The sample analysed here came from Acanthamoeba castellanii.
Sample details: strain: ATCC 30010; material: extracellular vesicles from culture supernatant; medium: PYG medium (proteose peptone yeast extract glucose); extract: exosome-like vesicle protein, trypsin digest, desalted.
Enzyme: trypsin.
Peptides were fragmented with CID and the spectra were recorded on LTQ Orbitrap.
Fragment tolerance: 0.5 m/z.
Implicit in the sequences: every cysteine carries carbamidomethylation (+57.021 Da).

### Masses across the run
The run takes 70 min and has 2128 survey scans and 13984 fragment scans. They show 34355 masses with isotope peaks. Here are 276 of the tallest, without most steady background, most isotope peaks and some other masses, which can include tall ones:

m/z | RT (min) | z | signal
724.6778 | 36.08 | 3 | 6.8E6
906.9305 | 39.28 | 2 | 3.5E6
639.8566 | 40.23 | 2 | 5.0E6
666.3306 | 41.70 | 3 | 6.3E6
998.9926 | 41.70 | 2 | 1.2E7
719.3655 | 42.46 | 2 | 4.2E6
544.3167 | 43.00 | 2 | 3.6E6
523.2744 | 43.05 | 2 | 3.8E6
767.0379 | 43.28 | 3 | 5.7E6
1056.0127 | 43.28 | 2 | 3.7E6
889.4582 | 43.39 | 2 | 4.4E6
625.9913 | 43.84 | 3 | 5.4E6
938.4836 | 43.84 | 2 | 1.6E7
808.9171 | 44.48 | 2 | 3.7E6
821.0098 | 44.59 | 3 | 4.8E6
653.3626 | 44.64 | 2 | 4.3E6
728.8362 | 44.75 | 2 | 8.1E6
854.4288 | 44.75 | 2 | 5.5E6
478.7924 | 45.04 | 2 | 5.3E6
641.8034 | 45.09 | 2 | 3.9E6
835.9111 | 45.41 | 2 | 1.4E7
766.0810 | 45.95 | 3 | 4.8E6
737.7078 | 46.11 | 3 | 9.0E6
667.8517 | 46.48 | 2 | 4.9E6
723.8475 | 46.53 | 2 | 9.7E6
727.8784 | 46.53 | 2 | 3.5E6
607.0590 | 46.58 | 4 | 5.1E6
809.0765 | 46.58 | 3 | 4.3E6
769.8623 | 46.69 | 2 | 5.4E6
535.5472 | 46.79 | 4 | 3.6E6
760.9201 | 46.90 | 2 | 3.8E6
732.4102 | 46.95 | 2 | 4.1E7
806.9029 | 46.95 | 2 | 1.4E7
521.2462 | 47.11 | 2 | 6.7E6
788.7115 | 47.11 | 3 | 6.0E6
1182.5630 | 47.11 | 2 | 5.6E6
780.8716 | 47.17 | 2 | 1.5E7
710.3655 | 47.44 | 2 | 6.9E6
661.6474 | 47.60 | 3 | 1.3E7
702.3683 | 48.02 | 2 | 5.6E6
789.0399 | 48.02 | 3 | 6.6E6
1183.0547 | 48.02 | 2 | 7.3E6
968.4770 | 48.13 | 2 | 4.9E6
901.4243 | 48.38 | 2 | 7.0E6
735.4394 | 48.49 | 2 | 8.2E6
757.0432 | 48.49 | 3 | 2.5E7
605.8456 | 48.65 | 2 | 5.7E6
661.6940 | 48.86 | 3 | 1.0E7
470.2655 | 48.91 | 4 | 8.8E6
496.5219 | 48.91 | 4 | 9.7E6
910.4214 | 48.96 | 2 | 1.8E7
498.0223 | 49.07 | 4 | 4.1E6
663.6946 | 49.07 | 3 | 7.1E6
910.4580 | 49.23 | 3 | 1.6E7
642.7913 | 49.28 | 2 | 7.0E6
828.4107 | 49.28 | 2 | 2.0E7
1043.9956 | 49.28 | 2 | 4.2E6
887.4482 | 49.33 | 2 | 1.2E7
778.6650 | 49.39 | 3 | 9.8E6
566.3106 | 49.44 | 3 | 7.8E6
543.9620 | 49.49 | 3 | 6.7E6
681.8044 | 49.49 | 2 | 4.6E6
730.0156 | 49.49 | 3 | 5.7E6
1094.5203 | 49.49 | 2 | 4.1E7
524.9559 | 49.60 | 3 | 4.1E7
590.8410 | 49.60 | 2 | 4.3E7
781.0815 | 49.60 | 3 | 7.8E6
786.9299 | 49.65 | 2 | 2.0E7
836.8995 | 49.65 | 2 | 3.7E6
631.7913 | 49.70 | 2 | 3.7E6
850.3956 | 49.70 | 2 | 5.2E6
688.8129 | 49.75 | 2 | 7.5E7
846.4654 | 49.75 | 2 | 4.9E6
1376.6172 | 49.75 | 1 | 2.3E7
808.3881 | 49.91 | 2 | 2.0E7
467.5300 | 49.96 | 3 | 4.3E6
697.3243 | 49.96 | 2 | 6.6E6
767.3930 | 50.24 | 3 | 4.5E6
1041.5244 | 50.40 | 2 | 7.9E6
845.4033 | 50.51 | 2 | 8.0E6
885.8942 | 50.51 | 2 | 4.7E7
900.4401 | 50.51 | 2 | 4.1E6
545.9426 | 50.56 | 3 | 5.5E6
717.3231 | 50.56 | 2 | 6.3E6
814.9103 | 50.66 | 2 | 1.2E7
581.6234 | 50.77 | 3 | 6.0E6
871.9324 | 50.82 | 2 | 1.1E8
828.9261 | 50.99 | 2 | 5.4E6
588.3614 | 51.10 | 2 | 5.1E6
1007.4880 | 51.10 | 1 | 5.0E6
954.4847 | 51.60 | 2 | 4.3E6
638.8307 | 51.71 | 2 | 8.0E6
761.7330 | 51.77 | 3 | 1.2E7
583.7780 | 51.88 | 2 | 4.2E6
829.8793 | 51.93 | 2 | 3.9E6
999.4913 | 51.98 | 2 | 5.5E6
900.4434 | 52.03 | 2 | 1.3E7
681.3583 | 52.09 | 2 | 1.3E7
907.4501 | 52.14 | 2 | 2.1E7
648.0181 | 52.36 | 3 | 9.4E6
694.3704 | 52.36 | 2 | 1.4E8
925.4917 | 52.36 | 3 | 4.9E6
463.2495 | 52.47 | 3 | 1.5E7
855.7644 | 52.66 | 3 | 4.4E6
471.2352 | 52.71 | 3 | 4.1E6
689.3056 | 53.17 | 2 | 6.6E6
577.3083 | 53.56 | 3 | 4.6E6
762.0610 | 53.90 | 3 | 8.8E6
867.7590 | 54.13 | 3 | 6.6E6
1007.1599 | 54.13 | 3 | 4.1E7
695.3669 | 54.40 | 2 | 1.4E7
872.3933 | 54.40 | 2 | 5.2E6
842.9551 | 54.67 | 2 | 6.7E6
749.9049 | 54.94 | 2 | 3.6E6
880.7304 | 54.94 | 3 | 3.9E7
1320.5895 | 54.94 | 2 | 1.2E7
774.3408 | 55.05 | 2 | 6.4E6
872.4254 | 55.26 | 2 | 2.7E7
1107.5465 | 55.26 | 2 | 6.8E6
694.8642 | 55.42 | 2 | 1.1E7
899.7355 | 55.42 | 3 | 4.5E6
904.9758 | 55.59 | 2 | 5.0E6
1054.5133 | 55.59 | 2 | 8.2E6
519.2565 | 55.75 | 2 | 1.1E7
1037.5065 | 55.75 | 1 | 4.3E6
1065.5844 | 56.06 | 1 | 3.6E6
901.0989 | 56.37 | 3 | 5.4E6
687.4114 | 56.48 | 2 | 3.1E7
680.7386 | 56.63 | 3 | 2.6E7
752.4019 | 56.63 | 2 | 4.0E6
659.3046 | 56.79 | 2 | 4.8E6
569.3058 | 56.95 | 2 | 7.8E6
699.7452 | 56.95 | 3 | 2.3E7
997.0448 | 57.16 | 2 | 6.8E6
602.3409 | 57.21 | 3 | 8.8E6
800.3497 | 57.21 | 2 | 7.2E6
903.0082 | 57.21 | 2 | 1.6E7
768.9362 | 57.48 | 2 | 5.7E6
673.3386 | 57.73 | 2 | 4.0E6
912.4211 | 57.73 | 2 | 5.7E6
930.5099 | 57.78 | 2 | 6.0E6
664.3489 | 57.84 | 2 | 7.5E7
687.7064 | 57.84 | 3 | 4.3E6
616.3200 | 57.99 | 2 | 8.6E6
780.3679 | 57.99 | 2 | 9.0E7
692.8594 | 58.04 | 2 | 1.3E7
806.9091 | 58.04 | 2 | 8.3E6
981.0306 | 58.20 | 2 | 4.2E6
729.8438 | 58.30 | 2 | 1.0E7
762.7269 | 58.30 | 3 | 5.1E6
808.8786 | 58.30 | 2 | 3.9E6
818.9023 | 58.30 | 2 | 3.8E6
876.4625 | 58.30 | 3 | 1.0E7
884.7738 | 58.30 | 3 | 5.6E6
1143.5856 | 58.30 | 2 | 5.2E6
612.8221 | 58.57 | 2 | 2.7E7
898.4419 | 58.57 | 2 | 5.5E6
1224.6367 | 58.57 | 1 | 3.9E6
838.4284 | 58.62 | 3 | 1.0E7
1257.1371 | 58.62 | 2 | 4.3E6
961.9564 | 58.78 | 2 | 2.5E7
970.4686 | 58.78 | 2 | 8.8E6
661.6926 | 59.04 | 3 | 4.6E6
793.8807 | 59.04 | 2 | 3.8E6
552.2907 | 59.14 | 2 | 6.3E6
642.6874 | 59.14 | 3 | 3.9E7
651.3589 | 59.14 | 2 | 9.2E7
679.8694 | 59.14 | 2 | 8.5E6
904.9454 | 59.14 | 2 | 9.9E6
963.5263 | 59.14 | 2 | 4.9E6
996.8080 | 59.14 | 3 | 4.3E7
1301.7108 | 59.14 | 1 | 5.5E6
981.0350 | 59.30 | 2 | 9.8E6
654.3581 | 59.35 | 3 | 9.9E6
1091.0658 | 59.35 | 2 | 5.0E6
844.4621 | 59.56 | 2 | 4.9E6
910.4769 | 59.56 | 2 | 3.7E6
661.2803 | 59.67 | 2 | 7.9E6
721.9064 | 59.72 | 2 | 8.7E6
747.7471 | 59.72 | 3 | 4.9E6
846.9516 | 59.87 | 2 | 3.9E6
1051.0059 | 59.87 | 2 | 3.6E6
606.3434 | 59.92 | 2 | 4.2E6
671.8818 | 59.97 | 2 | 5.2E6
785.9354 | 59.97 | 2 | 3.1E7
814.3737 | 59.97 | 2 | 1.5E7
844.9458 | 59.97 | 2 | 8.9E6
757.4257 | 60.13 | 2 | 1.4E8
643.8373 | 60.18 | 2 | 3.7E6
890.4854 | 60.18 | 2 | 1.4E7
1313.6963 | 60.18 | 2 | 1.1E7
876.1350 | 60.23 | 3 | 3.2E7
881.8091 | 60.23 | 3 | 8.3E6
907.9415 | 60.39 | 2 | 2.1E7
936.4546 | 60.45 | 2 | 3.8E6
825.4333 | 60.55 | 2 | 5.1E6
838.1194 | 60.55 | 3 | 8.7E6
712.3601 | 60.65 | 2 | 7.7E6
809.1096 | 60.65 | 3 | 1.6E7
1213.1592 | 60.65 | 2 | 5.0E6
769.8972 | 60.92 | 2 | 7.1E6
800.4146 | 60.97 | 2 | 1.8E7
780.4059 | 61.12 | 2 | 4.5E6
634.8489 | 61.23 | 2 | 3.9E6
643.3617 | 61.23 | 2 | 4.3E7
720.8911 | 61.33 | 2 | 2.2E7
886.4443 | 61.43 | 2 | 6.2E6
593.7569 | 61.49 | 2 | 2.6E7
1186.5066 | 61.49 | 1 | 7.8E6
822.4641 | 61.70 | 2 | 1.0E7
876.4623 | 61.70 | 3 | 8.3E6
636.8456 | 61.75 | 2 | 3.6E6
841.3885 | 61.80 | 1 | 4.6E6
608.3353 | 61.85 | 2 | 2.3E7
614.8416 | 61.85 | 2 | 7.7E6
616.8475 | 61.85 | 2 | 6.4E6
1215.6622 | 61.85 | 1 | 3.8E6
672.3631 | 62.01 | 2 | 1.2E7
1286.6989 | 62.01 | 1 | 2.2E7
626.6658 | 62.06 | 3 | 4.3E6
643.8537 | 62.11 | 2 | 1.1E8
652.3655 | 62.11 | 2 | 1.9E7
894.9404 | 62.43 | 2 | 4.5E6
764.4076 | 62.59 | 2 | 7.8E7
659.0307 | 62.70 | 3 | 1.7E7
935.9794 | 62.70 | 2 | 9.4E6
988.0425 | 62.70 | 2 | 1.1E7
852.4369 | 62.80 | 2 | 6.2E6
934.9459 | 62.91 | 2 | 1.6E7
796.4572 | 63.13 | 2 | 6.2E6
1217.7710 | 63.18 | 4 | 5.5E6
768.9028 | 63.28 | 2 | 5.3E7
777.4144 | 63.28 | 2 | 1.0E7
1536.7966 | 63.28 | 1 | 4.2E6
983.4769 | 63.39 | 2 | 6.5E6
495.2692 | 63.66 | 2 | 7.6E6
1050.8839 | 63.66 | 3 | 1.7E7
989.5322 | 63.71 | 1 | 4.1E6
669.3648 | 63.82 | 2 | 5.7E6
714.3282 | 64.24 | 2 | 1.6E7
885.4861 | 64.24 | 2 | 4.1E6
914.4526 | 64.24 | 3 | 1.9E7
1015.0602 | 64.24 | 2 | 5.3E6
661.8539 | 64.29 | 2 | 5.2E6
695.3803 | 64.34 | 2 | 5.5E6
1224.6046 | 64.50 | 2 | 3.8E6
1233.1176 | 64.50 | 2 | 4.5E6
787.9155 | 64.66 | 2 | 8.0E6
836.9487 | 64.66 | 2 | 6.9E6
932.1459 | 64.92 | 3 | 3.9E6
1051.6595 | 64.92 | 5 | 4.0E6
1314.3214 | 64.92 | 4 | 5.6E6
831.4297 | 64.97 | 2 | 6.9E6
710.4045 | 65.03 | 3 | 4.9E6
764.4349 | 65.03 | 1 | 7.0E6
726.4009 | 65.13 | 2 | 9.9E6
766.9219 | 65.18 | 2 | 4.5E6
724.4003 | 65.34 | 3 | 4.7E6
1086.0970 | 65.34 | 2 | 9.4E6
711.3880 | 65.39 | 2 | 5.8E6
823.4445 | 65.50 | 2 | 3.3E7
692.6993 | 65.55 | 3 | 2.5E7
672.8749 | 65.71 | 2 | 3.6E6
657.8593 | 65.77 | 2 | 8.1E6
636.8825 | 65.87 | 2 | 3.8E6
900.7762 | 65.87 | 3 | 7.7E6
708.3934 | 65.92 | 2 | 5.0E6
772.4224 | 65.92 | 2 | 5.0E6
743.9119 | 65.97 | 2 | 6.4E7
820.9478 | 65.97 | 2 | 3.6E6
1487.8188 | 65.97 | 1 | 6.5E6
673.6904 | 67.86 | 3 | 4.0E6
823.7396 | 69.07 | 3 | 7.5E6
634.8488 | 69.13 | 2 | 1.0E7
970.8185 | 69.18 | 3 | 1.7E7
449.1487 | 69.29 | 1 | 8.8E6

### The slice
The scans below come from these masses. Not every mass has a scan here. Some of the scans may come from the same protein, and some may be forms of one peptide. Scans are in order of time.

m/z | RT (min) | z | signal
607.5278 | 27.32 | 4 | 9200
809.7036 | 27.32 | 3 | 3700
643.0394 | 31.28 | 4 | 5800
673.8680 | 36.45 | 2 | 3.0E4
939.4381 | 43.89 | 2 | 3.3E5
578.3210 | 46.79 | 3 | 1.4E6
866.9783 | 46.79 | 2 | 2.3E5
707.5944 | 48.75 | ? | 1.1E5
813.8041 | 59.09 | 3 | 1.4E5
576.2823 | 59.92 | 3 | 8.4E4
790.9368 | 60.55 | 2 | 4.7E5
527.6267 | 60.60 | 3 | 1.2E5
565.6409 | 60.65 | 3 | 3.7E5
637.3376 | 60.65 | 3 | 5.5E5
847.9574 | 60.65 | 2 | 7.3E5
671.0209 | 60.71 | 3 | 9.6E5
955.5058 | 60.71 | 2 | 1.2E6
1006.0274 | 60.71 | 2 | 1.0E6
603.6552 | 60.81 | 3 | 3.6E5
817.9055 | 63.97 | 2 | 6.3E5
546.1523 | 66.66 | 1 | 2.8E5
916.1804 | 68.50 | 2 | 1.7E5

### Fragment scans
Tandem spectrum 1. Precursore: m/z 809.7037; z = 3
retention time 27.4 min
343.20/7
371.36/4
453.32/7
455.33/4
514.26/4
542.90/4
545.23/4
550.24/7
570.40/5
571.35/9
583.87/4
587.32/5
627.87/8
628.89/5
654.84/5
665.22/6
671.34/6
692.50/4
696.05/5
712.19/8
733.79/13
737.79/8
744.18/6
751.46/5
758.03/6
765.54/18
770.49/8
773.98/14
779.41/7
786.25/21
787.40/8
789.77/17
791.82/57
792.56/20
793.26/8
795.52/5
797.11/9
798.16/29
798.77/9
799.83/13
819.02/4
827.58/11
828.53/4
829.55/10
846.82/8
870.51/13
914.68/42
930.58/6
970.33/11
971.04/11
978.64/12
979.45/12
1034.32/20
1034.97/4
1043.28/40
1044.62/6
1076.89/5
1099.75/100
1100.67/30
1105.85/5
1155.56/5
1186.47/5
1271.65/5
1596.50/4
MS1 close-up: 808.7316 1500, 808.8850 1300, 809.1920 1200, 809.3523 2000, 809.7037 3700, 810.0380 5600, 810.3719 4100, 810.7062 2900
Peak annotations: y9²⁺ (570.40), y10²⁺ +D (627.87), y15²⁺ (914.68), y16²⁺ +Q (978.64), y17²⁺ +E (1043.28), y18²⁺ +L (1099.75), b3 +TQL (343.20), b6 +EQA (671.34), b9 +EED (1044.62), b10²⁺ +E (587.32), y6-H2O (779.41), b4-NH3 (455.33), y17-H2O²⁺ or y17-NH3²⁺ (1034.32)
ID: TQLEQAEEDEDLNDKHEVER (prob. 90%)

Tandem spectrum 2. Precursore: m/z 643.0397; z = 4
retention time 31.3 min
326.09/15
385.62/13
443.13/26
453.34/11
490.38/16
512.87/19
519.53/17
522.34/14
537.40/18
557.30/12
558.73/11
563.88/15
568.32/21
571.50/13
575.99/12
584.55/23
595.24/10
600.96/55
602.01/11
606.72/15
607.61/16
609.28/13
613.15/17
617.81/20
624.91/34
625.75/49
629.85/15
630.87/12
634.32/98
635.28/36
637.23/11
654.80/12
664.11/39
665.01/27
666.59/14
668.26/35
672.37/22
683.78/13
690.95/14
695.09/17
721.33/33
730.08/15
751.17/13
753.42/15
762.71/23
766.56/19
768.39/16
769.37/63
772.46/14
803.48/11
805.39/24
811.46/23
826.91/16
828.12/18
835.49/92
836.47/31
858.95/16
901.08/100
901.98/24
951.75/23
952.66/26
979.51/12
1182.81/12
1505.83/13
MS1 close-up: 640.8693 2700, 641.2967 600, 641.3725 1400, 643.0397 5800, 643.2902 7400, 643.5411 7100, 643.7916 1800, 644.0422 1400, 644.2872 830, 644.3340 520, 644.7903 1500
Peak annotations: y7 (803.48), y11²⁺ (664.11), y11³⁺ (443.13), y12²⁺ +D (721.33), y14²⁺ +DL (835.49), y15²⁺ +M (901.08), y15³⁺ (600.96), y16²⁺ +T (951.75), b4 (453.34), b6 +SQ (668.26), b7 +T (769.37), b12²⁺ (690.95)
ID: HEDASQTMDLDHKEEAEDLVEK (prob. 98%)

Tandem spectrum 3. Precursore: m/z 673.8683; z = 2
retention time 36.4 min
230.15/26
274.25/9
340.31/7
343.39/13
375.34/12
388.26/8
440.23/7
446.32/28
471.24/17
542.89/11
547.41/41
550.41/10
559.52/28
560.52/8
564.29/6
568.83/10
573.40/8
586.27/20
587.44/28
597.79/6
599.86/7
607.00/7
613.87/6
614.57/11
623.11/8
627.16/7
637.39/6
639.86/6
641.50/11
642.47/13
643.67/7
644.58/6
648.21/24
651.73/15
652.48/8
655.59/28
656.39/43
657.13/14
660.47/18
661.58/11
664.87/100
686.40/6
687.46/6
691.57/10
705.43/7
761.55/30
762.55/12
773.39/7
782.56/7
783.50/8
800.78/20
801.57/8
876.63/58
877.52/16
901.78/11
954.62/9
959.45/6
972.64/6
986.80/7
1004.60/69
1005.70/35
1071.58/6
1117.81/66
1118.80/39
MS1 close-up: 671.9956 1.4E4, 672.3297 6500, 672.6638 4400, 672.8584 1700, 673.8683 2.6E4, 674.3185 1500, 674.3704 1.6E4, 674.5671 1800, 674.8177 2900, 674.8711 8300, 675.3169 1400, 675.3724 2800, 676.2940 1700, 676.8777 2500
Peak annotations: y2 +VR (274.25), y3 +T (375.34), y4 +A (446.32), y5 +T (547.41), y6 +I (660.47), y7 +T (761.55), y8 +D (876.63), y9 +Q (1004.60), y10 +I (1117.81), y10²⁺ (559.52), b2 +TQ (230.15), b3 +I (343.39), b4 +Q (471.24), b5 +D (586.27), b6 +T (687.46), b9 +ITA (972.64), y6-H2O (642.47), y10-H2O²⁺ (550.41), y11-H2O²⁺ (614.57), b7-H2O (782.56), b7-NH3 (783.50), b9-H2O (954.62), parent-H2O²⁺ (664.87), y7 isotope (762.55), y8 isotope (877.52), y9 isotope (1005.70), y10 isotope (1118.80)
ID: TQIQDTITATVR (prob. 99%)

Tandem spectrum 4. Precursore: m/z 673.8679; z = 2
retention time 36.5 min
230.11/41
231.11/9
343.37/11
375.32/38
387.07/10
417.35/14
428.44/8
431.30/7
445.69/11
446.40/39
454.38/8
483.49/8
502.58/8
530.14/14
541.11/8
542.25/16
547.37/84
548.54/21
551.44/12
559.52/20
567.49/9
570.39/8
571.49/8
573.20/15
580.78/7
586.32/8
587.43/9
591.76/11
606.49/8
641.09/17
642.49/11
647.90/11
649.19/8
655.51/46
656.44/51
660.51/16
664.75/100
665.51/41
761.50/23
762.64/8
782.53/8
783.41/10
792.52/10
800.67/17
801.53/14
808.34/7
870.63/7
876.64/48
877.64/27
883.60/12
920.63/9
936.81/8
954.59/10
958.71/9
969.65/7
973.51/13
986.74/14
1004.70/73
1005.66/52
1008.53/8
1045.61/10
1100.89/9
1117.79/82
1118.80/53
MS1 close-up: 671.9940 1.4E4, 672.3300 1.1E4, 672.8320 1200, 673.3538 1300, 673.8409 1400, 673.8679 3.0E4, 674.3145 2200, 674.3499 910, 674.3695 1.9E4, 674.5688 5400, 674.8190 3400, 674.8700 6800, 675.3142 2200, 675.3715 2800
Same precursor as scan 3 and at about the same time. Recurring here: scan 3's y4, y5, y6, y7, y8, y9, y10 and y10²⁺.
Peak annotations: y3 +TVR (375.32), y4 +A (446.40), y5 +T (547.37), y6 +I (660.51), y7 +T (761.50), y8 +D (876.64), y9 +Q (1004.70), y10 +I (1117.79), y10²⁺ (559.52), b2 +TQ (230.11), b3 +I (343.37), b5 +QD (586.32), b7 +TI (800.67), y4-H2O (428.44), y6-H2O (642.49), b4-NH3 (454.38), b7-H2O (782.53), b7-NH3 (783.41), b8-H2O (883.60), b9-H2O (954.59), parent-H2O²⁺ (664.75), y5 isotope (548.54), y7 isotope (762.64), y8 isotope (877.64), y9 isotope (1005.66), y10 isotope (1118.80)
ID: TQIQDTITATVR (prob. 99%)

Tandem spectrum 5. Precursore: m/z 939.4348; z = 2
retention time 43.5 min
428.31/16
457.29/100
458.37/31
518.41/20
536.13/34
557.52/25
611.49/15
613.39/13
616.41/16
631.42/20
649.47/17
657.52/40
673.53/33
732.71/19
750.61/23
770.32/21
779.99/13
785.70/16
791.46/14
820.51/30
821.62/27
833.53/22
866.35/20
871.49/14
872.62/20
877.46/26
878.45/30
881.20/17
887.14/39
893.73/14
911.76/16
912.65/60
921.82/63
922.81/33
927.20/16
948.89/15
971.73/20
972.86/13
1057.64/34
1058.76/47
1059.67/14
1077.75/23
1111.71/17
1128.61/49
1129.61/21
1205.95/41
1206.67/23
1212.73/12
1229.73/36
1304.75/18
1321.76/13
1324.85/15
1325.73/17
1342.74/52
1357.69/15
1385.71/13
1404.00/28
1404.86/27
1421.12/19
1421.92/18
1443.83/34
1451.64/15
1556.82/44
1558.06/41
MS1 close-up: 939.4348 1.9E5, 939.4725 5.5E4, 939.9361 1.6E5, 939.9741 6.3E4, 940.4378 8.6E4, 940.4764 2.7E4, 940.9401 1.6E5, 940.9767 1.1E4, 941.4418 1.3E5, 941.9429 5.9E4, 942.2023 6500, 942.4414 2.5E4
Peak annotations: no assignments
ID: unknown

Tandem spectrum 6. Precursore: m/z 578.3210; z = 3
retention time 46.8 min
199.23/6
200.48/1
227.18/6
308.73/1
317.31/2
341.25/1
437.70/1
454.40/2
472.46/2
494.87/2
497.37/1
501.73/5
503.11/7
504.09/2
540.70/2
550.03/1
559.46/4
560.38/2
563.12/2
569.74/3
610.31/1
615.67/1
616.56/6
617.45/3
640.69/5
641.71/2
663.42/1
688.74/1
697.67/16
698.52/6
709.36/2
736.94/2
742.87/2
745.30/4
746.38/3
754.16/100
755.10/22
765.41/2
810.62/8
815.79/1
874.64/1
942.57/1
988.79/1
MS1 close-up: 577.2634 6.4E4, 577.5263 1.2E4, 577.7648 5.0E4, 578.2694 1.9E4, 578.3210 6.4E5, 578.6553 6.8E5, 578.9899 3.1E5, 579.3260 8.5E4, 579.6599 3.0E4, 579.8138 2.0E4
Peak annotations: y6 (616.56), y11²⁺ (640.69), y12²⁺ +N (697.67), y13²⁺ +L (754.16), y13³⁺ (503.11), y14²⁺ +L (810.62), b2 +LL (227.18), b13²⁺ (765.41), a2 (199.23)
ID: LLLNYNKEEDALLGK (prob. 99%)

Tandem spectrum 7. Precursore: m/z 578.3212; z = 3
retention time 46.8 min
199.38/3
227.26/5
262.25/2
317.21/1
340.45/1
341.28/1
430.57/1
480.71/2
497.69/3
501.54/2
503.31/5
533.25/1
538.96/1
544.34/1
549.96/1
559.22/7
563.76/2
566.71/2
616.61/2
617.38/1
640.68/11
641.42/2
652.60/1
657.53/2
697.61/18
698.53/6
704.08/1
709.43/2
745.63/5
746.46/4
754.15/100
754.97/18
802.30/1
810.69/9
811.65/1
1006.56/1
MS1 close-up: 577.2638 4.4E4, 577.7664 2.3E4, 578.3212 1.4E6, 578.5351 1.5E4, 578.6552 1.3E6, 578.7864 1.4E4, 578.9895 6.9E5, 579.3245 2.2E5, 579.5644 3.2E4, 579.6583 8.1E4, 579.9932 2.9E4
The same precursor as scan 6 and at about the same time. Recurring here: scan 6's b2, y6, y11²⁺, y12²⁺, y13²⁺, y13³⁺ and y14²⁺.
Peak annotations: y5 (501.54), y6 +D (616.61), y7 +E (745.63), y11²⁺ (640.68), y12²⁺ +N (697.61), y13²⁺ +L (754.15), y13³⁺ (503.31), y14²⁺ +L (810.69), b2 +LL (227.26), a2 (199.38)
ID: LLLNYNKEEDALLGK (prob. 99%)

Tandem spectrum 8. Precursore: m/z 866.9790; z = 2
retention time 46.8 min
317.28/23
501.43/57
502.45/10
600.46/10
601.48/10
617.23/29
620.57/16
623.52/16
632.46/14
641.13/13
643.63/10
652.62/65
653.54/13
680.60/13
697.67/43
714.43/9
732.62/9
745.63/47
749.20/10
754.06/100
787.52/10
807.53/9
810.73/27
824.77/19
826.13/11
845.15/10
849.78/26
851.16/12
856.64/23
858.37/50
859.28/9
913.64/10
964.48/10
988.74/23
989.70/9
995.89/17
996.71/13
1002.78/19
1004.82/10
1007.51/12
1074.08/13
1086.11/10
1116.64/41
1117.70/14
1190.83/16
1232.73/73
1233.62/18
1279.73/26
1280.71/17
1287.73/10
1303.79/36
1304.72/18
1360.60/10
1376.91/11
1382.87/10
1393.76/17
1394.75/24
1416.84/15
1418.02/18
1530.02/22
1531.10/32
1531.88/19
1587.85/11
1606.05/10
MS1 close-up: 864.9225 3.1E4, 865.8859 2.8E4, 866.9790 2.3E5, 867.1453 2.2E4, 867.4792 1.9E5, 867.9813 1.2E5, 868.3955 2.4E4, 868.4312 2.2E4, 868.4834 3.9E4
The same neutral mass as scan 7, in a different charge state and at about the same time. Recurring here: that scan's y5, y7, y12²⁺, y13²⁺ and y14²⁺.
Peak annotations: y3 +LGK (317.28), y5 +AL (501.43), y7 +ED (745.63), y9 +KE (1002.78), y10 +N (1116.64), y11 +Y (1279.73), y12 +N (1393.76), y12²⁺ (697.67), y13²⁺ +L (754.06), y14²⁺ +L (810.73), b8 (988.74), b10 +ED (1232.73), b11 +A (1303.79), b11²⁺ (652.62), b12 +L (1416.84), b13 +L (1530.02), y8-H2O (856.64), b5-NH3 (600.46), b6-NH3 (714.43), b5 or b10²⁺ (617.23), parent-H2O²⁺ (858.37), y5 isotope (502.45), b8 isotope (989.70), b10 isotope (1233.62), y11 isotope (1280.71), b11 isotope (1304.72)
ID: LLLNYNKEEDALLGK (prob. 99%)

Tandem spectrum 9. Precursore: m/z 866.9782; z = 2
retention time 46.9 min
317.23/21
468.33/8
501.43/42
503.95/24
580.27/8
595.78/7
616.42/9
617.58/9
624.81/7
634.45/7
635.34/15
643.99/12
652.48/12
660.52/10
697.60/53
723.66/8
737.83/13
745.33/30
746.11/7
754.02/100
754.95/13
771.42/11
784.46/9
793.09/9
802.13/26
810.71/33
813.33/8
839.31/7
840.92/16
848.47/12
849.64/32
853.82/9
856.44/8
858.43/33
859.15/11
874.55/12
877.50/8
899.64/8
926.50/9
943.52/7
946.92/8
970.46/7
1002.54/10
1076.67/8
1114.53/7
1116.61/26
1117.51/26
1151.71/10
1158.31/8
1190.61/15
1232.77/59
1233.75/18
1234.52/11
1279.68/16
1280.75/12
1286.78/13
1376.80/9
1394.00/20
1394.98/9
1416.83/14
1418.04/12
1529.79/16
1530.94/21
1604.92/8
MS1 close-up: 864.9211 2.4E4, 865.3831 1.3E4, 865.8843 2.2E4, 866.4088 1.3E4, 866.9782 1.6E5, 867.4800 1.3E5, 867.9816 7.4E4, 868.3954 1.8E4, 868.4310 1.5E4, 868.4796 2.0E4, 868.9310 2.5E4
The same neutral mass as scan 7, in a different charge state and at about the same time. Shared peaks include scan 7's y5, y6, y7, y12²⁺, y13²⁺ and y14²⁺.
Peak annotations: y3 +LGK (317.23), y5 +AL (501.43), y6 +D (616.42), y7 +E (745.33), y8 +E (874.55), y9 +K (1002.54), y10 +N (1116.61), y11 +Y (1279.68), y12²⁺ +N (697.60), y13²⁺ +L (754.02), y14²⁺ +L (810.71), b9 (1117.51), b10 +D (1232.77), b11²⁺ +A (652.48), b12 +L (1416.83), b13 +L (1529.79), y8-H2O (856.44), b8-H2O (970.46), b11-NH3 (1286.78), parent-H2O²⁺ (858.43), b10 isotope (1233.75), y11 isotope (1280.75)
ID: LLLNYNKEEDALLGK (prob. 99%)

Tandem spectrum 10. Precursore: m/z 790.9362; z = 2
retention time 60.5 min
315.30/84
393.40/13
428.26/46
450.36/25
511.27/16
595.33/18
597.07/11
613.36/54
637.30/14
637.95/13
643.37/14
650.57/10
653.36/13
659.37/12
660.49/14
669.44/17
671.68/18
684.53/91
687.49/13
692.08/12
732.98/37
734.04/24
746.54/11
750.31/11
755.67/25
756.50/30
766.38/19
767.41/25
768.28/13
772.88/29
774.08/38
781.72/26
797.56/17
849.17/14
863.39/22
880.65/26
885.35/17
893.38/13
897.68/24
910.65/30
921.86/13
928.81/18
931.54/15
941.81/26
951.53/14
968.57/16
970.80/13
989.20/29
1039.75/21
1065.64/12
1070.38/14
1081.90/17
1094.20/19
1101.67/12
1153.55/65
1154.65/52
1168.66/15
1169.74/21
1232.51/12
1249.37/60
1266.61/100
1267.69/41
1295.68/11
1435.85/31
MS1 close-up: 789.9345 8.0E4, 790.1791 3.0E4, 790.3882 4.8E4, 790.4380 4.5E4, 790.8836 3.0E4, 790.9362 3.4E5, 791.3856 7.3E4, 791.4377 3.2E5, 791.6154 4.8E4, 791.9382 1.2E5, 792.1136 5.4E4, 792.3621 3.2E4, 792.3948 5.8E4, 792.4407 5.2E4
Peak annotations: y3 +PAK (315.30), y4 +L (428.26), y6 +NA (613.36), y7 +A (684.53), y8 +I (797.56), y9 +L (910.65), y10 +E (1039.75), y11 +E (1168.66), y14²⁺ +NNL (755.67), b8 (897.68), b9 +A (968.57), b11 +NA (1153.55), b12 +L (1266.61), y6-H2O (595.33), b6-H2O (653.36), b7-H2O (766.38), b7-NH3 (767.41), b9-NH3 (951.53), b10-NH3 (1065.64), a6 (643.37), b7-NH3 isotope (768.28), b11 isotope (1154.65), b12 isotope (1267.69)
ID: ANNLEELIANALPAK (prob. 99%)

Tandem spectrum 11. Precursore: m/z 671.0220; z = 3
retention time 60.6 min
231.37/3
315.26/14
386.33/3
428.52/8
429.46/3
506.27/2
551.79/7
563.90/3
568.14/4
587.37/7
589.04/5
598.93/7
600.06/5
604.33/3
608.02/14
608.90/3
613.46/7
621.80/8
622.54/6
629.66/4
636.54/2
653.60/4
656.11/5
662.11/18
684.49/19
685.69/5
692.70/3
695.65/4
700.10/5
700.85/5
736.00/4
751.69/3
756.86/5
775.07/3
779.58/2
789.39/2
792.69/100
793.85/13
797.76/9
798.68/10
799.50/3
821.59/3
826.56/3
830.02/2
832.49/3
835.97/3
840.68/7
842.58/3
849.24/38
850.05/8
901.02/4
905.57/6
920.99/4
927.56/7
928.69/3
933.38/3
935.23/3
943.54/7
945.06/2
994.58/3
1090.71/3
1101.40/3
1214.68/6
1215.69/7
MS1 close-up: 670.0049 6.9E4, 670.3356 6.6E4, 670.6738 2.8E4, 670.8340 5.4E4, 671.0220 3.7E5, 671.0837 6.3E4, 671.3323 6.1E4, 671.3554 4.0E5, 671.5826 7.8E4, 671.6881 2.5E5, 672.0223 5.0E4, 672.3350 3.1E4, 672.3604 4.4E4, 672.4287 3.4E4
Against scan 10, the neutral mass is about 430.19 Da heavier. Shared peaks include scan 10's y3, y4, y6, y7 and y8.
Peak annotations: y3 +PAK (315.26), y4 +L (428.52), y6 +NA (613.46), y7 +A (684.49), y8 +I (797.76), b11 (1214.68), b11²⁺ (608.02), b15²⁺ (792.69), b16²⁺ +L (849.24), y8-H2O (779.58), y4 isotope (429.46), y7 isotope (685.69)
ID: TTNNANNLEELIANALPAK (prob. 90%)

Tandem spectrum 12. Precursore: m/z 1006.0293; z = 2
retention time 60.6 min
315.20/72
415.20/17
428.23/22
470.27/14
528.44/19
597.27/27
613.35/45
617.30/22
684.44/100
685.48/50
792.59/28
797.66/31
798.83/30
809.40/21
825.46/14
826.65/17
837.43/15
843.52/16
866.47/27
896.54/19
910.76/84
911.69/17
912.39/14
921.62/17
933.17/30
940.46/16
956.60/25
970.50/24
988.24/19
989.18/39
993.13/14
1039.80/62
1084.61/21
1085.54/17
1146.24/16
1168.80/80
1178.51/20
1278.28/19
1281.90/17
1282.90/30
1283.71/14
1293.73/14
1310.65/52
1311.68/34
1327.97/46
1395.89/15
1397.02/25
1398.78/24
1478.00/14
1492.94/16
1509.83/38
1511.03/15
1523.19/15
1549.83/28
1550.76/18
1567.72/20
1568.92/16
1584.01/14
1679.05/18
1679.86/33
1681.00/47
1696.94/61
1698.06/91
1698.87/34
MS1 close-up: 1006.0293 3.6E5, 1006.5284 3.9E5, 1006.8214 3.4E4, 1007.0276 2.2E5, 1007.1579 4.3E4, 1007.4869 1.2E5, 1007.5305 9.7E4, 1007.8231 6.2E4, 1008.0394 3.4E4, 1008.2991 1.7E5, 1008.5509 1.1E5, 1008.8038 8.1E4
The same neutral mass as scan 11, in a different charge state and at about the same time. The peaks in common include scan 11's y3, y4, y6, y7 and y8.
Peak annotations: y3 +PAK (315.20), y4 +L (428.23), y6 +NA (613.35), y7 +A (684.44), y8 +I (797.66), y9 +L (910.76), y10 +E (1039.80), y11 +E (1168.80), y12 +L (1281.90), y13 +N (1395.89), y14 +N (1509.83), b8 (843.52), b12 (1327.97), b13 +A (1398.78), b15 +NA (1584.01), b16 +L (1696.94), y14-NH3 (1492.94), b8-H2O (825.46), b8-NH3 (826.65), b10-NH3 (1084.61), b16-H2O (1679.05), y7 isotope (685.48), y9 isotope (911.69), b10-NH3 isotope (1085.54)
ID: TTNNANNLEELIANALPAK (prob. 99%)

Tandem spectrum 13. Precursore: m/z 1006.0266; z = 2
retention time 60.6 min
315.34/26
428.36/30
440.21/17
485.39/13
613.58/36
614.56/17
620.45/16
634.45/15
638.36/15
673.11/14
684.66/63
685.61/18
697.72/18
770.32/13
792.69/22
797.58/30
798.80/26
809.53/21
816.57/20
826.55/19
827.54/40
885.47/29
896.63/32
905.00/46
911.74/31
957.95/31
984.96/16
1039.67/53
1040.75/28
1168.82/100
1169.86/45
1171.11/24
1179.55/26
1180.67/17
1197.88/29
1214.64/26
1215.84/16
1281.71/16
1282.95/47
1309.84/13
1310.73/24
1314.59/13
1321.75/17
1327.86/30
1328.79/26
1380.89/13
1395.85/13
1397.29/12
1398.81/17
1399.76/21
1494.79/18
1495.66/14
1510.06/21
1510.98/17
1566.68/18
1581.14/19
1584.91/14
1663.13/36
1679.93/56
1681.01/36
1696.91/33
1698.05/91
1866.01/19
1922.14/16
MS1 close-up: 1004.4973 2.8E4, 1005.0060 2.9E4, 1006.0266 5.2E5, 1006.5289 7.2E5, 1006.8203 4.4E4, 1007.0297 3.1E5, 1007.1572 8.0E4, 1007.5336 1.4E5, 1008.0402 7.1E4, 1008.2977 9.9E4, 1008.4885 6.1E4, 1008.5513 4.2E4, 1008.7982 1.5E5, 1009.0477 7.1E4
The same precursor as scan 12 and at about the same time. Shared peaks include that scan's y6, y7, y8, y10, y11, y12, y13 and y14.
Peak annotations: y3 +PAK (315.34), y4 +L (428.36), y6 +NA (613.58), y7 +A (684.66), y8 +I (797.58), y10 +EL (1039.67), y11 +E (1168.82), y12 +L (1281.71), y13 +N (1395.85), y14 +N (1510.06), y15 +A (1581.14), y17²⁺ +NN (905.00), b11 (1214.64), b12 +I (1327.86), b13 +A (1398.81), b16 +NAL (1696.91), b5-NH3 (485.39), b8-NH3 (826.55), b12-H2O (1309.84), b12-NH3 (1310.73), b13-H2O (1380.89), b14-H2O (1494.79), b16-NH3 (1679.93), y6 isotope (614.56), y7 isotope (685.61), y10 isotope (1040.75), y11 isotope (1169.86), b12 isotope (1328.79), b14-H2O isotope (1495.66), y14 isotope (1510.98), b16-NH3 isotope (1681.01)
ID: TTNNANNLEELIANALPAK (prob. 99%)

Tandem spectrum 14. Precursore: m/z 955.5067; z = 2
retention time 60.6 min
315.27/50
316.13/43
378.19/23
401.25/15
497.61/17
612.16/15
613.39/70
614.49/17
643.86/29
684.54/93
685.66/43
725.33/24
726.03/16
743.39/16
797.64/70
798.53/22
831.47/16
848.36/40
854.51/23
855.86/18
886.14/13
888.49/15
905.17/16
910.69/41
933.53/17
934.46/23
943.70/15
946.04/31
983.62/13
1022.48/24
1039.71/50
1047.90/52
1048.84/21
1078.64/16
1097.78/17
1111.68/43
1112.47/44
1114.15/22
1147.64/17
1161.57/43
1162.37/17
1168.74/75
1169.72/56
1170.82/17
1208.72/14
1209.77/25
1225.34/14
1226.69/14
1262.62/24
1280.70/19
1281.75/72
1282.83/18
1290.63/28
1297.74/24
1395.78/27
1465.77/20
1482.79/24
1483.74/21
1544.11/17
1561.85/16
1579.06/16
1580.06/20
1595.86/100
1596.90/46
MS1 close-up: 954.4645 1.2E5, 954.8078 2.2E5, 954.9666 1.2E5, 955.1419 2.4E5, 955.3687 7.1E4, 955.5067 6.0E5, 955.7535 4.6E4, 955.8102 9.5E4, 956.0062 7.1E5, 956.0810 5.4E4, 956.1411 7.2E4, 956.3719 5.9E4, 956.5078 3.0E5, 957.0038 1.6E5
Relative to scan 13, the neutral mass is about 101.04 Da lighter. The two peak together, so the shorter may have broken off the longer in the ion source. Shared peaks include scan 13's y6, y7, y8, y10, y11, y12, y13 and y17²⁺. Shifted by that mass: scan 13's b12 to 1226.69 (b11 here), b13 to 1297.74 (b12 here), b16 to 1595.86 (b15 here).
Peak annotations: y3 +PAK (315.27), y6 +NAL (613.39), y7 +A (684.54), y8 +I (797.64), y9 +L (910.69), y10 +E (1039.71), y11 +E (1168.74), y12 +L (1281.75), y13 +N (1395.78), y16²⁺ +NAN (848.36), y17²⁺ +N (905.17), b4 (401.25), b11 (1226.69), b12 +A (1297.74), b14 +NA (1482.79), b15 +L (1595.86), b6-NH3 (612.16), b7-NH3 (725.33), b8-NH3 (854.51), b9-NH3 (983.62), b11-H2O (1208.72), b11-NH3 (1209.77), b12-NH3 (1280.70), b14-NH3 (1465.77), parent-H2O²⁺ (946.04), y6 isotope (614.49), y7 isotope (685.66), y8 isotope (798.53), y11 isotope (1169.72), y12 isotope (1282.83), b14 isotope (1483.74), b15 isotope (1596.90)
ID: TNNANNLEELIANALPAK (prob. 99%)

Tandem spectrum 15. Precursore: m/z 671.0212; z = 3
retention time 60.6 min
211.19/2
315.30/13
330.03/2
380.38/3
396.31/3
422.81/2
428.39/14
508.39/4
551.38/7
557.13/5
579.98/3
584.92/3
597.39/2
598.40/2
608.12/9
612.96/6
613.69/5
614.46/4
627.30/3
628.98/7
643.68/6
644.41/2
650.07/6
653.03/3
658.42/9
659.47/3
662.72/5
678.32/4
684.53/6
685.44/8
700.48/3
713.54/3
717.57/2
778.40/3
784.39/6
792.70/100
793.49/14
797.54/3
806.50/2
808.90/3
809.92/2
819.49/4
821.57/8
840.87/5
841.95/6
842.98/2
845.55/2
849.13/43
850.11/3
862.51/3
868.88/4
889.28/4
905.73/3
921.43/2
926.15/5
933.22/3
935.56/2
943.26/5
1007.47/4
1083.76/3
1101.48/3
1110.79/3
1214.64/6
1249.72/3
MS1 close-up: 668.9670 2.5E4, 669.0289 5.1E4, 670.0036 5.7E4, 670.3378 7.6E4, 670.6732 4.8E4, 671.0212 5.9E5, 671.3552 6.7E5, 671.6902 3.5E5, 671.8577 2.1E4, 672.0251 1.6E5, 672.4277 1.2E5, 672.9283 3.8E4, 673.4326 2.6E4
Same neutral mass as scan 12, in a different charge state and at about the same time. The peaks in common include that scan's y3, y4, y7 and y8.
Peak annotations: y3 +PAK (315.30), y4 +L (428.39), y7 +ANA (684.53), y8 +I (797.54), y11²⁺ +EEL (584.92), b10 (1101.48), b10²⁺ (551.38), b11 +L (1214.64), b11²⁺ (608.12), b15²⁺ (792.70), b16²⁺ +L (849.13)
ID: TTNNANNLEELIANALPAK (prob. 90%)

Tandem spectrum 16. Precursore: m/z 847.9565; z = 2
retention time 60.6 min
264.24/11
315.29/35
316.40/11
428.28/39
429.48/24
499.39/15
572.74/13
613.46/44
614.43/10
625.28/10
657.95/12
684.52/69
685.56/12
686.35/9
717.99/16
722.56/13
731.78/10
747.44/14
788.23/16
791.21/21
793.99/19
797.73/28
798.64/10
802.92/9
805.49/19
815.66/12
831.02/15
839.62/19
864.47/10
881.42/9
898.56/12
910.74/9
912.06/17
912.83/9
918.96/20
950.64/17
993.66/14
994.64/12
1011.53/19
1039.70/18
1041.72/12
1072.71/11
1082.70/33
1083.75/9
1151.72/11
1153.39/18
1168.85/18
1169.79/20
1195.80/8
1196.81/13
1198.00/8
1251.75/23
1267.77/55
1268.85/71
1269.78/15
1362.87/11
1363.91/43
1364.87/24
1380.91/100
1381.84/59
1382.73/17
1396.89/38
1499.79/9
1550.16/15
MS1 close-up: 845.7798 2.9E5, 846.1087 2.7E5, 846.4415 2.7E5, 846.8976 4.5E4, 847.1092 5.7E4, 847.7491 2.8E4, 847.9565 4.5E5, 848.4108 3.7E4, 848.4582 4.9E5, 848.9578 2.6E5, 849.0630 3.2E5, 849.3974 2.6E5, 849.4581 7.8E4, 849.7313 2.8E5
Against scan 10, this peptide measures about 114.04 Da heavier. Shared peaks include that scan's y3, y4, y6, y7, y8, y9, y10 and y11. Moved by the same mass: scan 10's b8 to 1011.53 (b9 here), b9 to 1082.70 (b10 here), b11 to 1267.77 (b12 here), b12 to 1380.91 (b13 here).
Peak annotations: y3 +PAK (315.29), y4 +L (428.28), y5 +A (499.39), y6 +N (613.46), y7 +A (684.52), y8 +I (797.73), y9 +L (910.74), y10 +E (1039.70), y11 +E (1168.85), y15²⁺ (791.21), b8 (898.56), b9 +I (1011.53), b10 +A (1082.70), b11 +N (1196.81), b12 +A (1267.77), b13 +L (1380.91), y11-NH3 (1151.72), b8-NH3 (881.42), b9-H2O (993.66), b13-H2O (1362.87), y6 isotope (614.43), y7 isotope (685.56), y8 isotope (798.64), b9-H2O isotope (994.64), b10 isotope (1083.75), b11 isotope (1198.00), b13 isotope (1381.84)
ID: NANNLEELIANALPAK (prob. 99%)

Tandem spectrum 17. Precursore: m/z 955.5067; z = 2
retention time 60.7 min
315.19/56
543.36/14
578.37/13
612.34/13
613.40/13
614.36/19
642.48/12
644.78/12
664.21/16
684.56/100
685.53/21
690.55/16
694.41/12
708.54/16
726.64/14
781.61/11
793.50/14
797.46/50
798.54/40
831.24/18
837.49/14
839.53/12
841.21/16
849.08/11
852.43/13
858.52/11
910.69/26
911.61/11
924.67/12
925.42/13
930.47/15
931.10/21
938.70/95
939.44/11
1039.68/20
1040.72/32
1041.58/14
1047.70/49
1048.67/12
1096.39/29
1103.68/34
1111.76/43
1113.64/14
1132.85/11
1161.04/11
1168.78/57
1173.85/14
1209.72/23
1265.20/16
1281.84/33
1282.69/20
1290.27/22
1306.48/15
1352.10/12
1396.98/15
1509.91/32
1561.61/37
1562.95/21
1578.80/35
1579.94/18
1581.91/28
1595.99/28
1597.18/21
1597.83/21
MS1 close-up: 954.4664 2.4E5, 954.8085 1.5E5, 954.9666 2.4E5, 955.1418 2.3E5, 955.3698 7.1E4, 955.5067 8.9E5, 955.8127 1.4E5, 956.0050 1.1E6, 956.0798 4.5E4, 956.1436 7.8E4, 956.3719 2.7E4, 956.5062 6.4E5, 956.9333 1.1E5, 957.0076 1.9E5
The same precursor as scan 14 and at about the same time. Shared peaks include that scan's b15, y3, y7, y8, y9, y10, y11 and y12.
Peak annotations: y3 +PAK (315.19), y7 (684.56), y8 +I (797.46), y9 +L (910.69), y10 +E (1039.68), y11 +E (1168.78), y12 +L (1281.84), y14 +NN (1509.91), b10 (1113.64), b15 (1595.99), y15-H2O (1562.95), b6-NH3 (612.34), b11-NH3 (1209.72), y7 isotope (685.53), y9 isotope (911.61), y12 isotope (1282.69), b15 isotope (1597.18)
ID: TNNANNLEELIANALPAK (prob. 99%)

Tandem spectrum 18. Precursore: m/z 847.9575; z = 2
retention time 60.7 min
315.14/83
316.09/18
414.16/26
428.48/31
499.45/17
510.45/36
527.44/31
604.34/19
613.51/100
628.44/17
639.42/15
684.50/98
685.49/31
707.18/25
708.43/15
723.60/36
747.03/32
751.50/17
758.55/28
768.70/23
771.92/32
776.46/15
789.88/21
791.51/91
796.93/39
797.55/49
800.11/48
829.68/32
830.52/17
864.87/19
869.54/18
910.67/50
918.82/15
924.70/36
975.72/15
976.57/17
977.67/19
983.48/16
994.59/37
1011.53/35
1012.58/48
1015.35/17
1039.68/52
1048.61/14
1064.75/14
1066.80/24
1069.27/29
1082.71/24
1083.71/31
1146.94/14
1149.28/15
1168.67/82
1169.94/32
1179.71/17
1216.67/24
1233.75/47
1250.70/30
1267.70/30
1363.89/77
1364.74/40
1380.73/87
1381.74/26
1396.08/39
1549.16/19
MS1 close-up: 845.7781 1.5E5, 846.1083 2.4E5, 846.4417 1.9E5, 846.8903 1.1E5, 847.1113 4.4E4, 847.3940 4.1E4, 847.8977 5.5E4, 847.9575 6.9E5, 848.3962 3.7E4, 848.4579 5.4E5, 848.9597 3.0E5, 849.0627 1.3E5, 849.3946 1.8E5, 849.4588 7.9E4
The same precursor as scan 16 and at about the same time. The peaks in common include scan 16's y4, y5, y6, y7, y8, y9, y10 and y11.
Peak annotations: y3 +PAK (315.14), y4 +L (428.48), y5 +A (499.45), y6 +N (613.51), y7 +A (684.50), y8 +I (797.55), y9 +L (910.67), y10 +E (1039.68), y11 +E (1168.67), b4 (414.16), b5 +L (527.44), b9 (1011.53), b10 +A (1082.71), b12 +NA (1267.70), b13 +L (1380.73), b6-NH3 (639.42), b11-NH3 (1179.71), b12-NH3 (1250.70), a6 (628.44), y7 isotope (685.49), b13 isotope (1381.74)
ID: NANNLEELIANALPAK (prob. 99%)

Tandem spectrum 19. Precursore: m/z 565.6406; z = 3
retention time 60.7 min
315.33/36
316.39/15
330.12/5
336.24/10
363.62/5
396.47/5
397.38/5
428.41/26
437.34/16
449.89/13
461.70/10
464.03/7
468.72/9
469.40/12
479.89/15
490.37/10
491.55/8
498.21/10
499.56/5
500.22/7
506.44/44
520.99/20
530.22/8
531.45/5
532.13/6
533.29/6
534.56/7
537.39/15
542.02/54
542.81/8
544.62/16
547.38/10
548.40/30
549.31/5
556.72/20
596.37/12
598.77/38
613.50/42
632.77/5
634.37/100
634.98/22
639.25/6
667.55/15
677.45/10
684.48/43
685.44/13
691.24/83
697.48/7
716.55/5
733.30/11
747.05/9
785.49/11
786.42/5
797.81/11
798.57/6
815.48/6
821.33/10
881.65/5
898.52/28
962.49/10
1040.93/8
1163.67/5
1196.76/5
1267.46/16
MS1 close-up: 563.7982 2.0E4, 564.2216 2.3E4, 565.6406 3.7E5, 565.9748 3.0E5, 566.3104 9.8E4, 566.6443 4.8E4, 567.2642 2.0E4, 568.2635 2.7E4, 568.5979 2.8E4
The same neutral mass as scan 18, at another charge and at about the same time. Shared peaks include scan 18's y3, y4, y5, y6 and y7.
Peak annotations: y3 +PAK (315.33), y4 +L (428.41), y5 +A (499.56), y6 +N (613.50), y7 +A (684.48), b7 (785.49), b8 +L (898.52), b8²⁺ (449.89), b9²⁺ +I (506.44), b10²⁺ +A (542.02), b11 +N (1196.76), b11²⁺ (598.77), b12²⁺ +A (634.37), b13²⁺ +L (691.24), y6-NH3 (596.37), y7-NH3 (667.55), y7 isotope (685.44), b7 isotope (786.42)
ID: NANNLEELIANALPAK (prob. 90%)

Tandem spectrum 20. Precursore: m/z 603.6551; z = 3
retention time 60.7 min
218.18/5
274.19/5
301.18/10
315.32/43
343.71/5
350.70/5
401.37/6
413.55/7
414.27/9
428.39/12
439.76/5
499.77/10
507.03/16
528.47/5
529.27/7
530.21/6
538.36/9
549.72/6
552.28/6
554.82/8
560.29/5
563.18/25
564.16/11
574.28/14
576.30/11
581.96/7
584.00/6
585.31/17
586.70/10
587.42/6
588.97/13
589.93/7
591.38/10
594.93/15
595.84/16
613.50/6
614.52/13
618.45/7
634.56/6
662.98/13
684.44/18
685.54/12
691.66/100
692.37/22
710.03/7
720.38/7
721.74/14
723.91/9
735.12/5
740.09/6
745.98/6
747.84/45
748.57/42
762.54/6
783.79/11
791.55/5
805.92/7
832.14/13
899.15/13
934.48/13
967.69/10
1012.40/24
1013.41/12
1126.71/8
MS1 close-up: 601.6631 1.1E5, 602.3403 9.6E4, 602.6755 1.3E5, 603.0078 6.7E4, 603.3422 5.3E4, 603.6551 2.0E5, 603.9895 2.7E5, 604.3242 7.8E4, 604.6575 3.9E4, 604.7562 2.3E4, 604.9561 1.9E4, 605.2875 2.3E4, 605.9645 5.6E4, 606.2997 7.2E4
Against scan 14, this peptide measures about 101.06 Da lighter. The peaks in common include that scan's y3, y6 and y7.
Peak annotations: y2 +AK (218.18), y3 +P (315.32), y4 +L (428.39), y6 +NA (613.50), y7 +A (684.44), y11²⁺ (585.31), b4 (414.27), b9 (1012.40), b9²⁺ (507.03), b10²⁺ +I (563.18), b13²⁺ +ANA (691.66), b14²⁺ +L (747.84), b16²⁺ +PA (832.14), b9 isotope (1013.41)
ID: NNANNLEELIANALPAK (prob. 99%)

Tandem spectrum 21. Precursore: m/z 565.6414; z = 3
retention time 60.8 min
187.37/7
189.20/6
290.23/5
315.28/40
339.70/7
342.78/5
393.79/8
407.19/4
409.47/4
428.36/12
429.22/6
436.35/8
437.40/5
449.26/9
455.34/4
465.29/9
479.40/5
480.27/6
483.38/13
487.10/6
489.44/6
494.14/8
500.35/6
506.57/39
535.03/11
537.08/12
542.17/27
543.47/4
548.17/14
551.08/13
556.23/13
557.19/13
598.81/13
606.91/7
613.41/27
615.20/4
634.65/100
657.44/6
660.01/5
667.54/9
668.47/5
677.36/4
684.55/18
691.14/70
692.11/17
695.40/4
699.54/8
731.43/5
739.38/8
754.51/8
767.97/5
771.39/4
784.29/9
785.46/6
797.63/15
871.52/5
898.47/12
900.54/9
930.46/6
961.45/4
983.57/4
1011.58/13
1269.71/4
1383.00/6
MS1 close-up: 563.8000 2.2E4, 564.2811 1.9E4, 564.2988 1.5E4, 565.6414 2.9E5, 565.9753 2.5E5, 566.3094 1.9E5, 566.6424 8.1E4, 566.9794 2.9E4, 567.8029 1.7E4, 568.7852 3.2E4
The same neutral mass as scan 18, at another charge and at about the same time. Recurring here: that scan's b9, y3, y4, y6, y7 and y8.
Peak annotations: y3 +PAK (315.28), y4 +L (428.36), y6 +NA (613.41), y7 +A (684.55), y7²⁺ (342.78), y8 +I (797.63), b8 (898.47), b9 +I (1011.58), b9²⁺ (506.57), b10²⁺ +A (542.17), b11²⁺ +N (598.81), b12²⁺ +A (634.65), b13²⁺ +L (691.14), b14²⁺ +P (739.38), y7-NH3 (667.54), y7-NH3 isotope (668.47)
ID: NANNLEELIANALPAK (prob. 90%)

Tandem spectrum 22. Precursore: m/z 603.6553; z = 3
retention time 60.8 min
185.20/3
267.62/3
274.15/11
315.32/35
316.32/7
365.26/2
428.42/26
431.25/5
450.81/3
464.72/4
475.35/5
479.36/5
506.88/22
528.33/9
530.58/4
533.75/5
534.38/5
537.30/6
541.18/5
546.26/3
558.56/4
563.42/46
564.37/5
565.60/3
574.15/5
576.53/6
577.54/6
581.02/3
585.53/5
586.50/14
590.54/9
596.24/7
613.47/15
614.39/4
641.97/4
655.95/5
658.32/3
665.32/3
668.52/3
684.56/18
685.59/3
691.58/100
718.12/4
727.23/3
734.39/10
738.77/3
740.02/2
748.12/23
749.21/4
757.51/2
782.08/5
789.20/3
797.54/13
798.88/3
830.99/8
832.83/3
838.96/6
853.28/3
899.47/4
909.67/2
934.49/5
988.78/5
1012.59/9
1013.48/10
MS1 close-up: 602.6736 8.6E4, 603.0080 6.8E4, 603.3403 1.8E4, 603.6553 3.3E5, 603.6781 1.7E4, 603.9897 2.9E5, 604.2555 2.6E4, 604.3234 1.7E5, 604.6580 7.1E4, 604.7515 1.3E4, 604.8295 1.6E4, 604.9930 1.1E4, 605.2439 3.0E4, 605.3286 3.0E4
The same precursor as scan 20 and at about the same time. Shared peaks include that scan's b9²⁺, b10²⁺, b13²⁺, b14²⁺, y3, y4, y6 and y7.
Peak annotations: y3 +PAK (315.32), y4 +L (428.42), y6 +NA (613.47), y7 +A (684.56), y8 +I (797.54), b5 (528.33), b8 +LEE (899.47), b9 +L (1012.59), b9²⁺ (506.88), b10²⁺ +I (563.42), b12²⁺ +AN (655.95), b13²⁺ +A (691.58), b14²⁺ +L (748.12), y6 isotope (614.39), y7 isotope (685.59)
ID: NNANNLEELIANALPAK (prob. 90%)

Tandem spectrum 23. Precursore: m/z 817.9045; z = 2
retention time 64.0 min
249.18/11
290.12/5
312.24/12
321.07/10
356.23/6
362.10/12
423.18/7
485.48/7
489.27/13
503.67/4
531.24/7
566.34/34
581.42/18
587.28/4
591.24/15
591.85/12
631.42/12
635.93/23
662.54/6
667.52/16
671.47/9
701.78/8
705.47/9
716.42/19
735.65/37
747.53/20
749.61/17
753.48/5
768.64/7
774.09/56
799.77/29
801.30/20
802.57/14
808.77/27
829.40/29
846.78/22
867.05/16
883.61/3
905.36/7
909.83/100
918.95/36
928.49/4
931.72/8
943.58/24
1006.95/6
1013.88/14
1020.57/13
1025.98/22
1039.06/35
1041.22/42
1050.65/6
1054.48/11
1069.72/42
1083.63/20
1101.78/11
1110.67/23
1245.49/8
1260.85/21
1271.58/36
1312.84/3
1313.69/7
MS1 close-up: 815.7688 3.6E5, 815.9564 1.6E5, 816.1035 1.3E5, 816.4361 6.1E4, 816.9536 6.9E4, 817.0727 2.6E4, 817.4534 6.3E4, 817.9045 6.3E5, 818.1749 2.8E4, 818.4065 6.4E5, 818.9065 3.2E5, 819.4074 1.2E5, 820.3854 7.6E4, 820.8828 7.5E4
Peak annotations: no assignments
ID: unassigned

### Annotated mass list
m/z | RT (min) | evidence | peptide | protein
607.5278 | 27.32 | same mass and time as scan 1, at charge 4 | TQLEQAEEDEDLNDKHEVER | PH domain containing protein (L8HKL1)
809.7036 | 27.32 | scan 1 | TQLEQAEEDEDLNDKHEVER | PH domain containing protein (L8HKL1)
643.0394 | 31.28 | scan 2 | HEDASQTMDLDHKEEAEDLVEK | PH domain containing protein (L8HKL1)
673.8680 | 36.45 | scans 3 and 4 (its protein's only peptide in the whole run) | TQIQDTITATVR | LBP / BPI / CETP family, Cterminal domain containing protein (L8GY12) (rests on one peptide)
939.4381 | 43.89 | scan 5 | unknown | -
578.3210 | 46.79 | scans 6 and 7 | LLLNYNKEEDALLGK | PH domain containing protein (L8HKL1)
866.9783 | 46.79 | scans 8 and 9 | LLLNYNKEEDALLGK | PH domain containing protein (L8HKL1)
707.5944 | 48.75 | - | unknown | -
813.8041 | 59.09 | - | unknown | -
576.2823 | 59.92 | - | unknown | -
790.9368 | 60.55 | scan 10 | ANNLEELIANALPAK | Chorismate mutase, putative (L8HDT6)
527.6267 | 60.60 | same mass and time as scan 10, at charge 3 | ANNLEELIANALPAK | Chorismate mutase, putative (L8HDT6)
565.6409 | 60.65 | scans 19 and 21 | NANNLEELIANALPAK | Chorismate mutase, putative (L8HDT6)
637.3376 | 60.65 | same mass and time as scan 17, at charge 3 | TNNANNLEELIANALPAK | Chorismate mutase, putative (L8HDT6)
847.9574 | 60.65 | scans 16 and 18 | NANNLEELIANALPAK | Chorismate mutase, putative (L8HDT6)
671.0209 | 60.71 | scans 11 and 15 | TTNNANNLEELIANALPAK | Chorismate mutase, putative (L8HDT6)
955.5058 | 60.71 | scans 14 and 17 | TNNANNLEELIANALPAK | Chorismate mutase, putative (L8HDT6)
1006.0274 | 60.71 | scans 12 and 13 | TTNNANNLEELIANALPAK | Chorismate mutase, putative (L8HDT6)
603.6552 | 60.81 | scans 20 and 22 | NNANNLEELIANALPAK | Chorismate mutase, putative (L8HDT6)
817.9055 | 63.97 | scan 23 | unknown | -
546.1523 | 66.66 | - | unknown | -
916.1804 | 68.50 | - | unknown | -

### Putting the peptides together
- Scans 1, 2, 6, 7, 8 and 9: 3 peptides of PH domain containing protein (ACA1_176140, L8HKL1). These scans cover residues 29-43, 175-196 and 253-272 of its 391 residues.
- Scans 10, 11, 12, 13, 14, 15, 16, 17, 18, 19, 20, 21 and 22: 5 peptides of Chorismate mutase, putative (ACA1_069820, L8HDT6). These scans cover residues 20-38 of its 195 residues.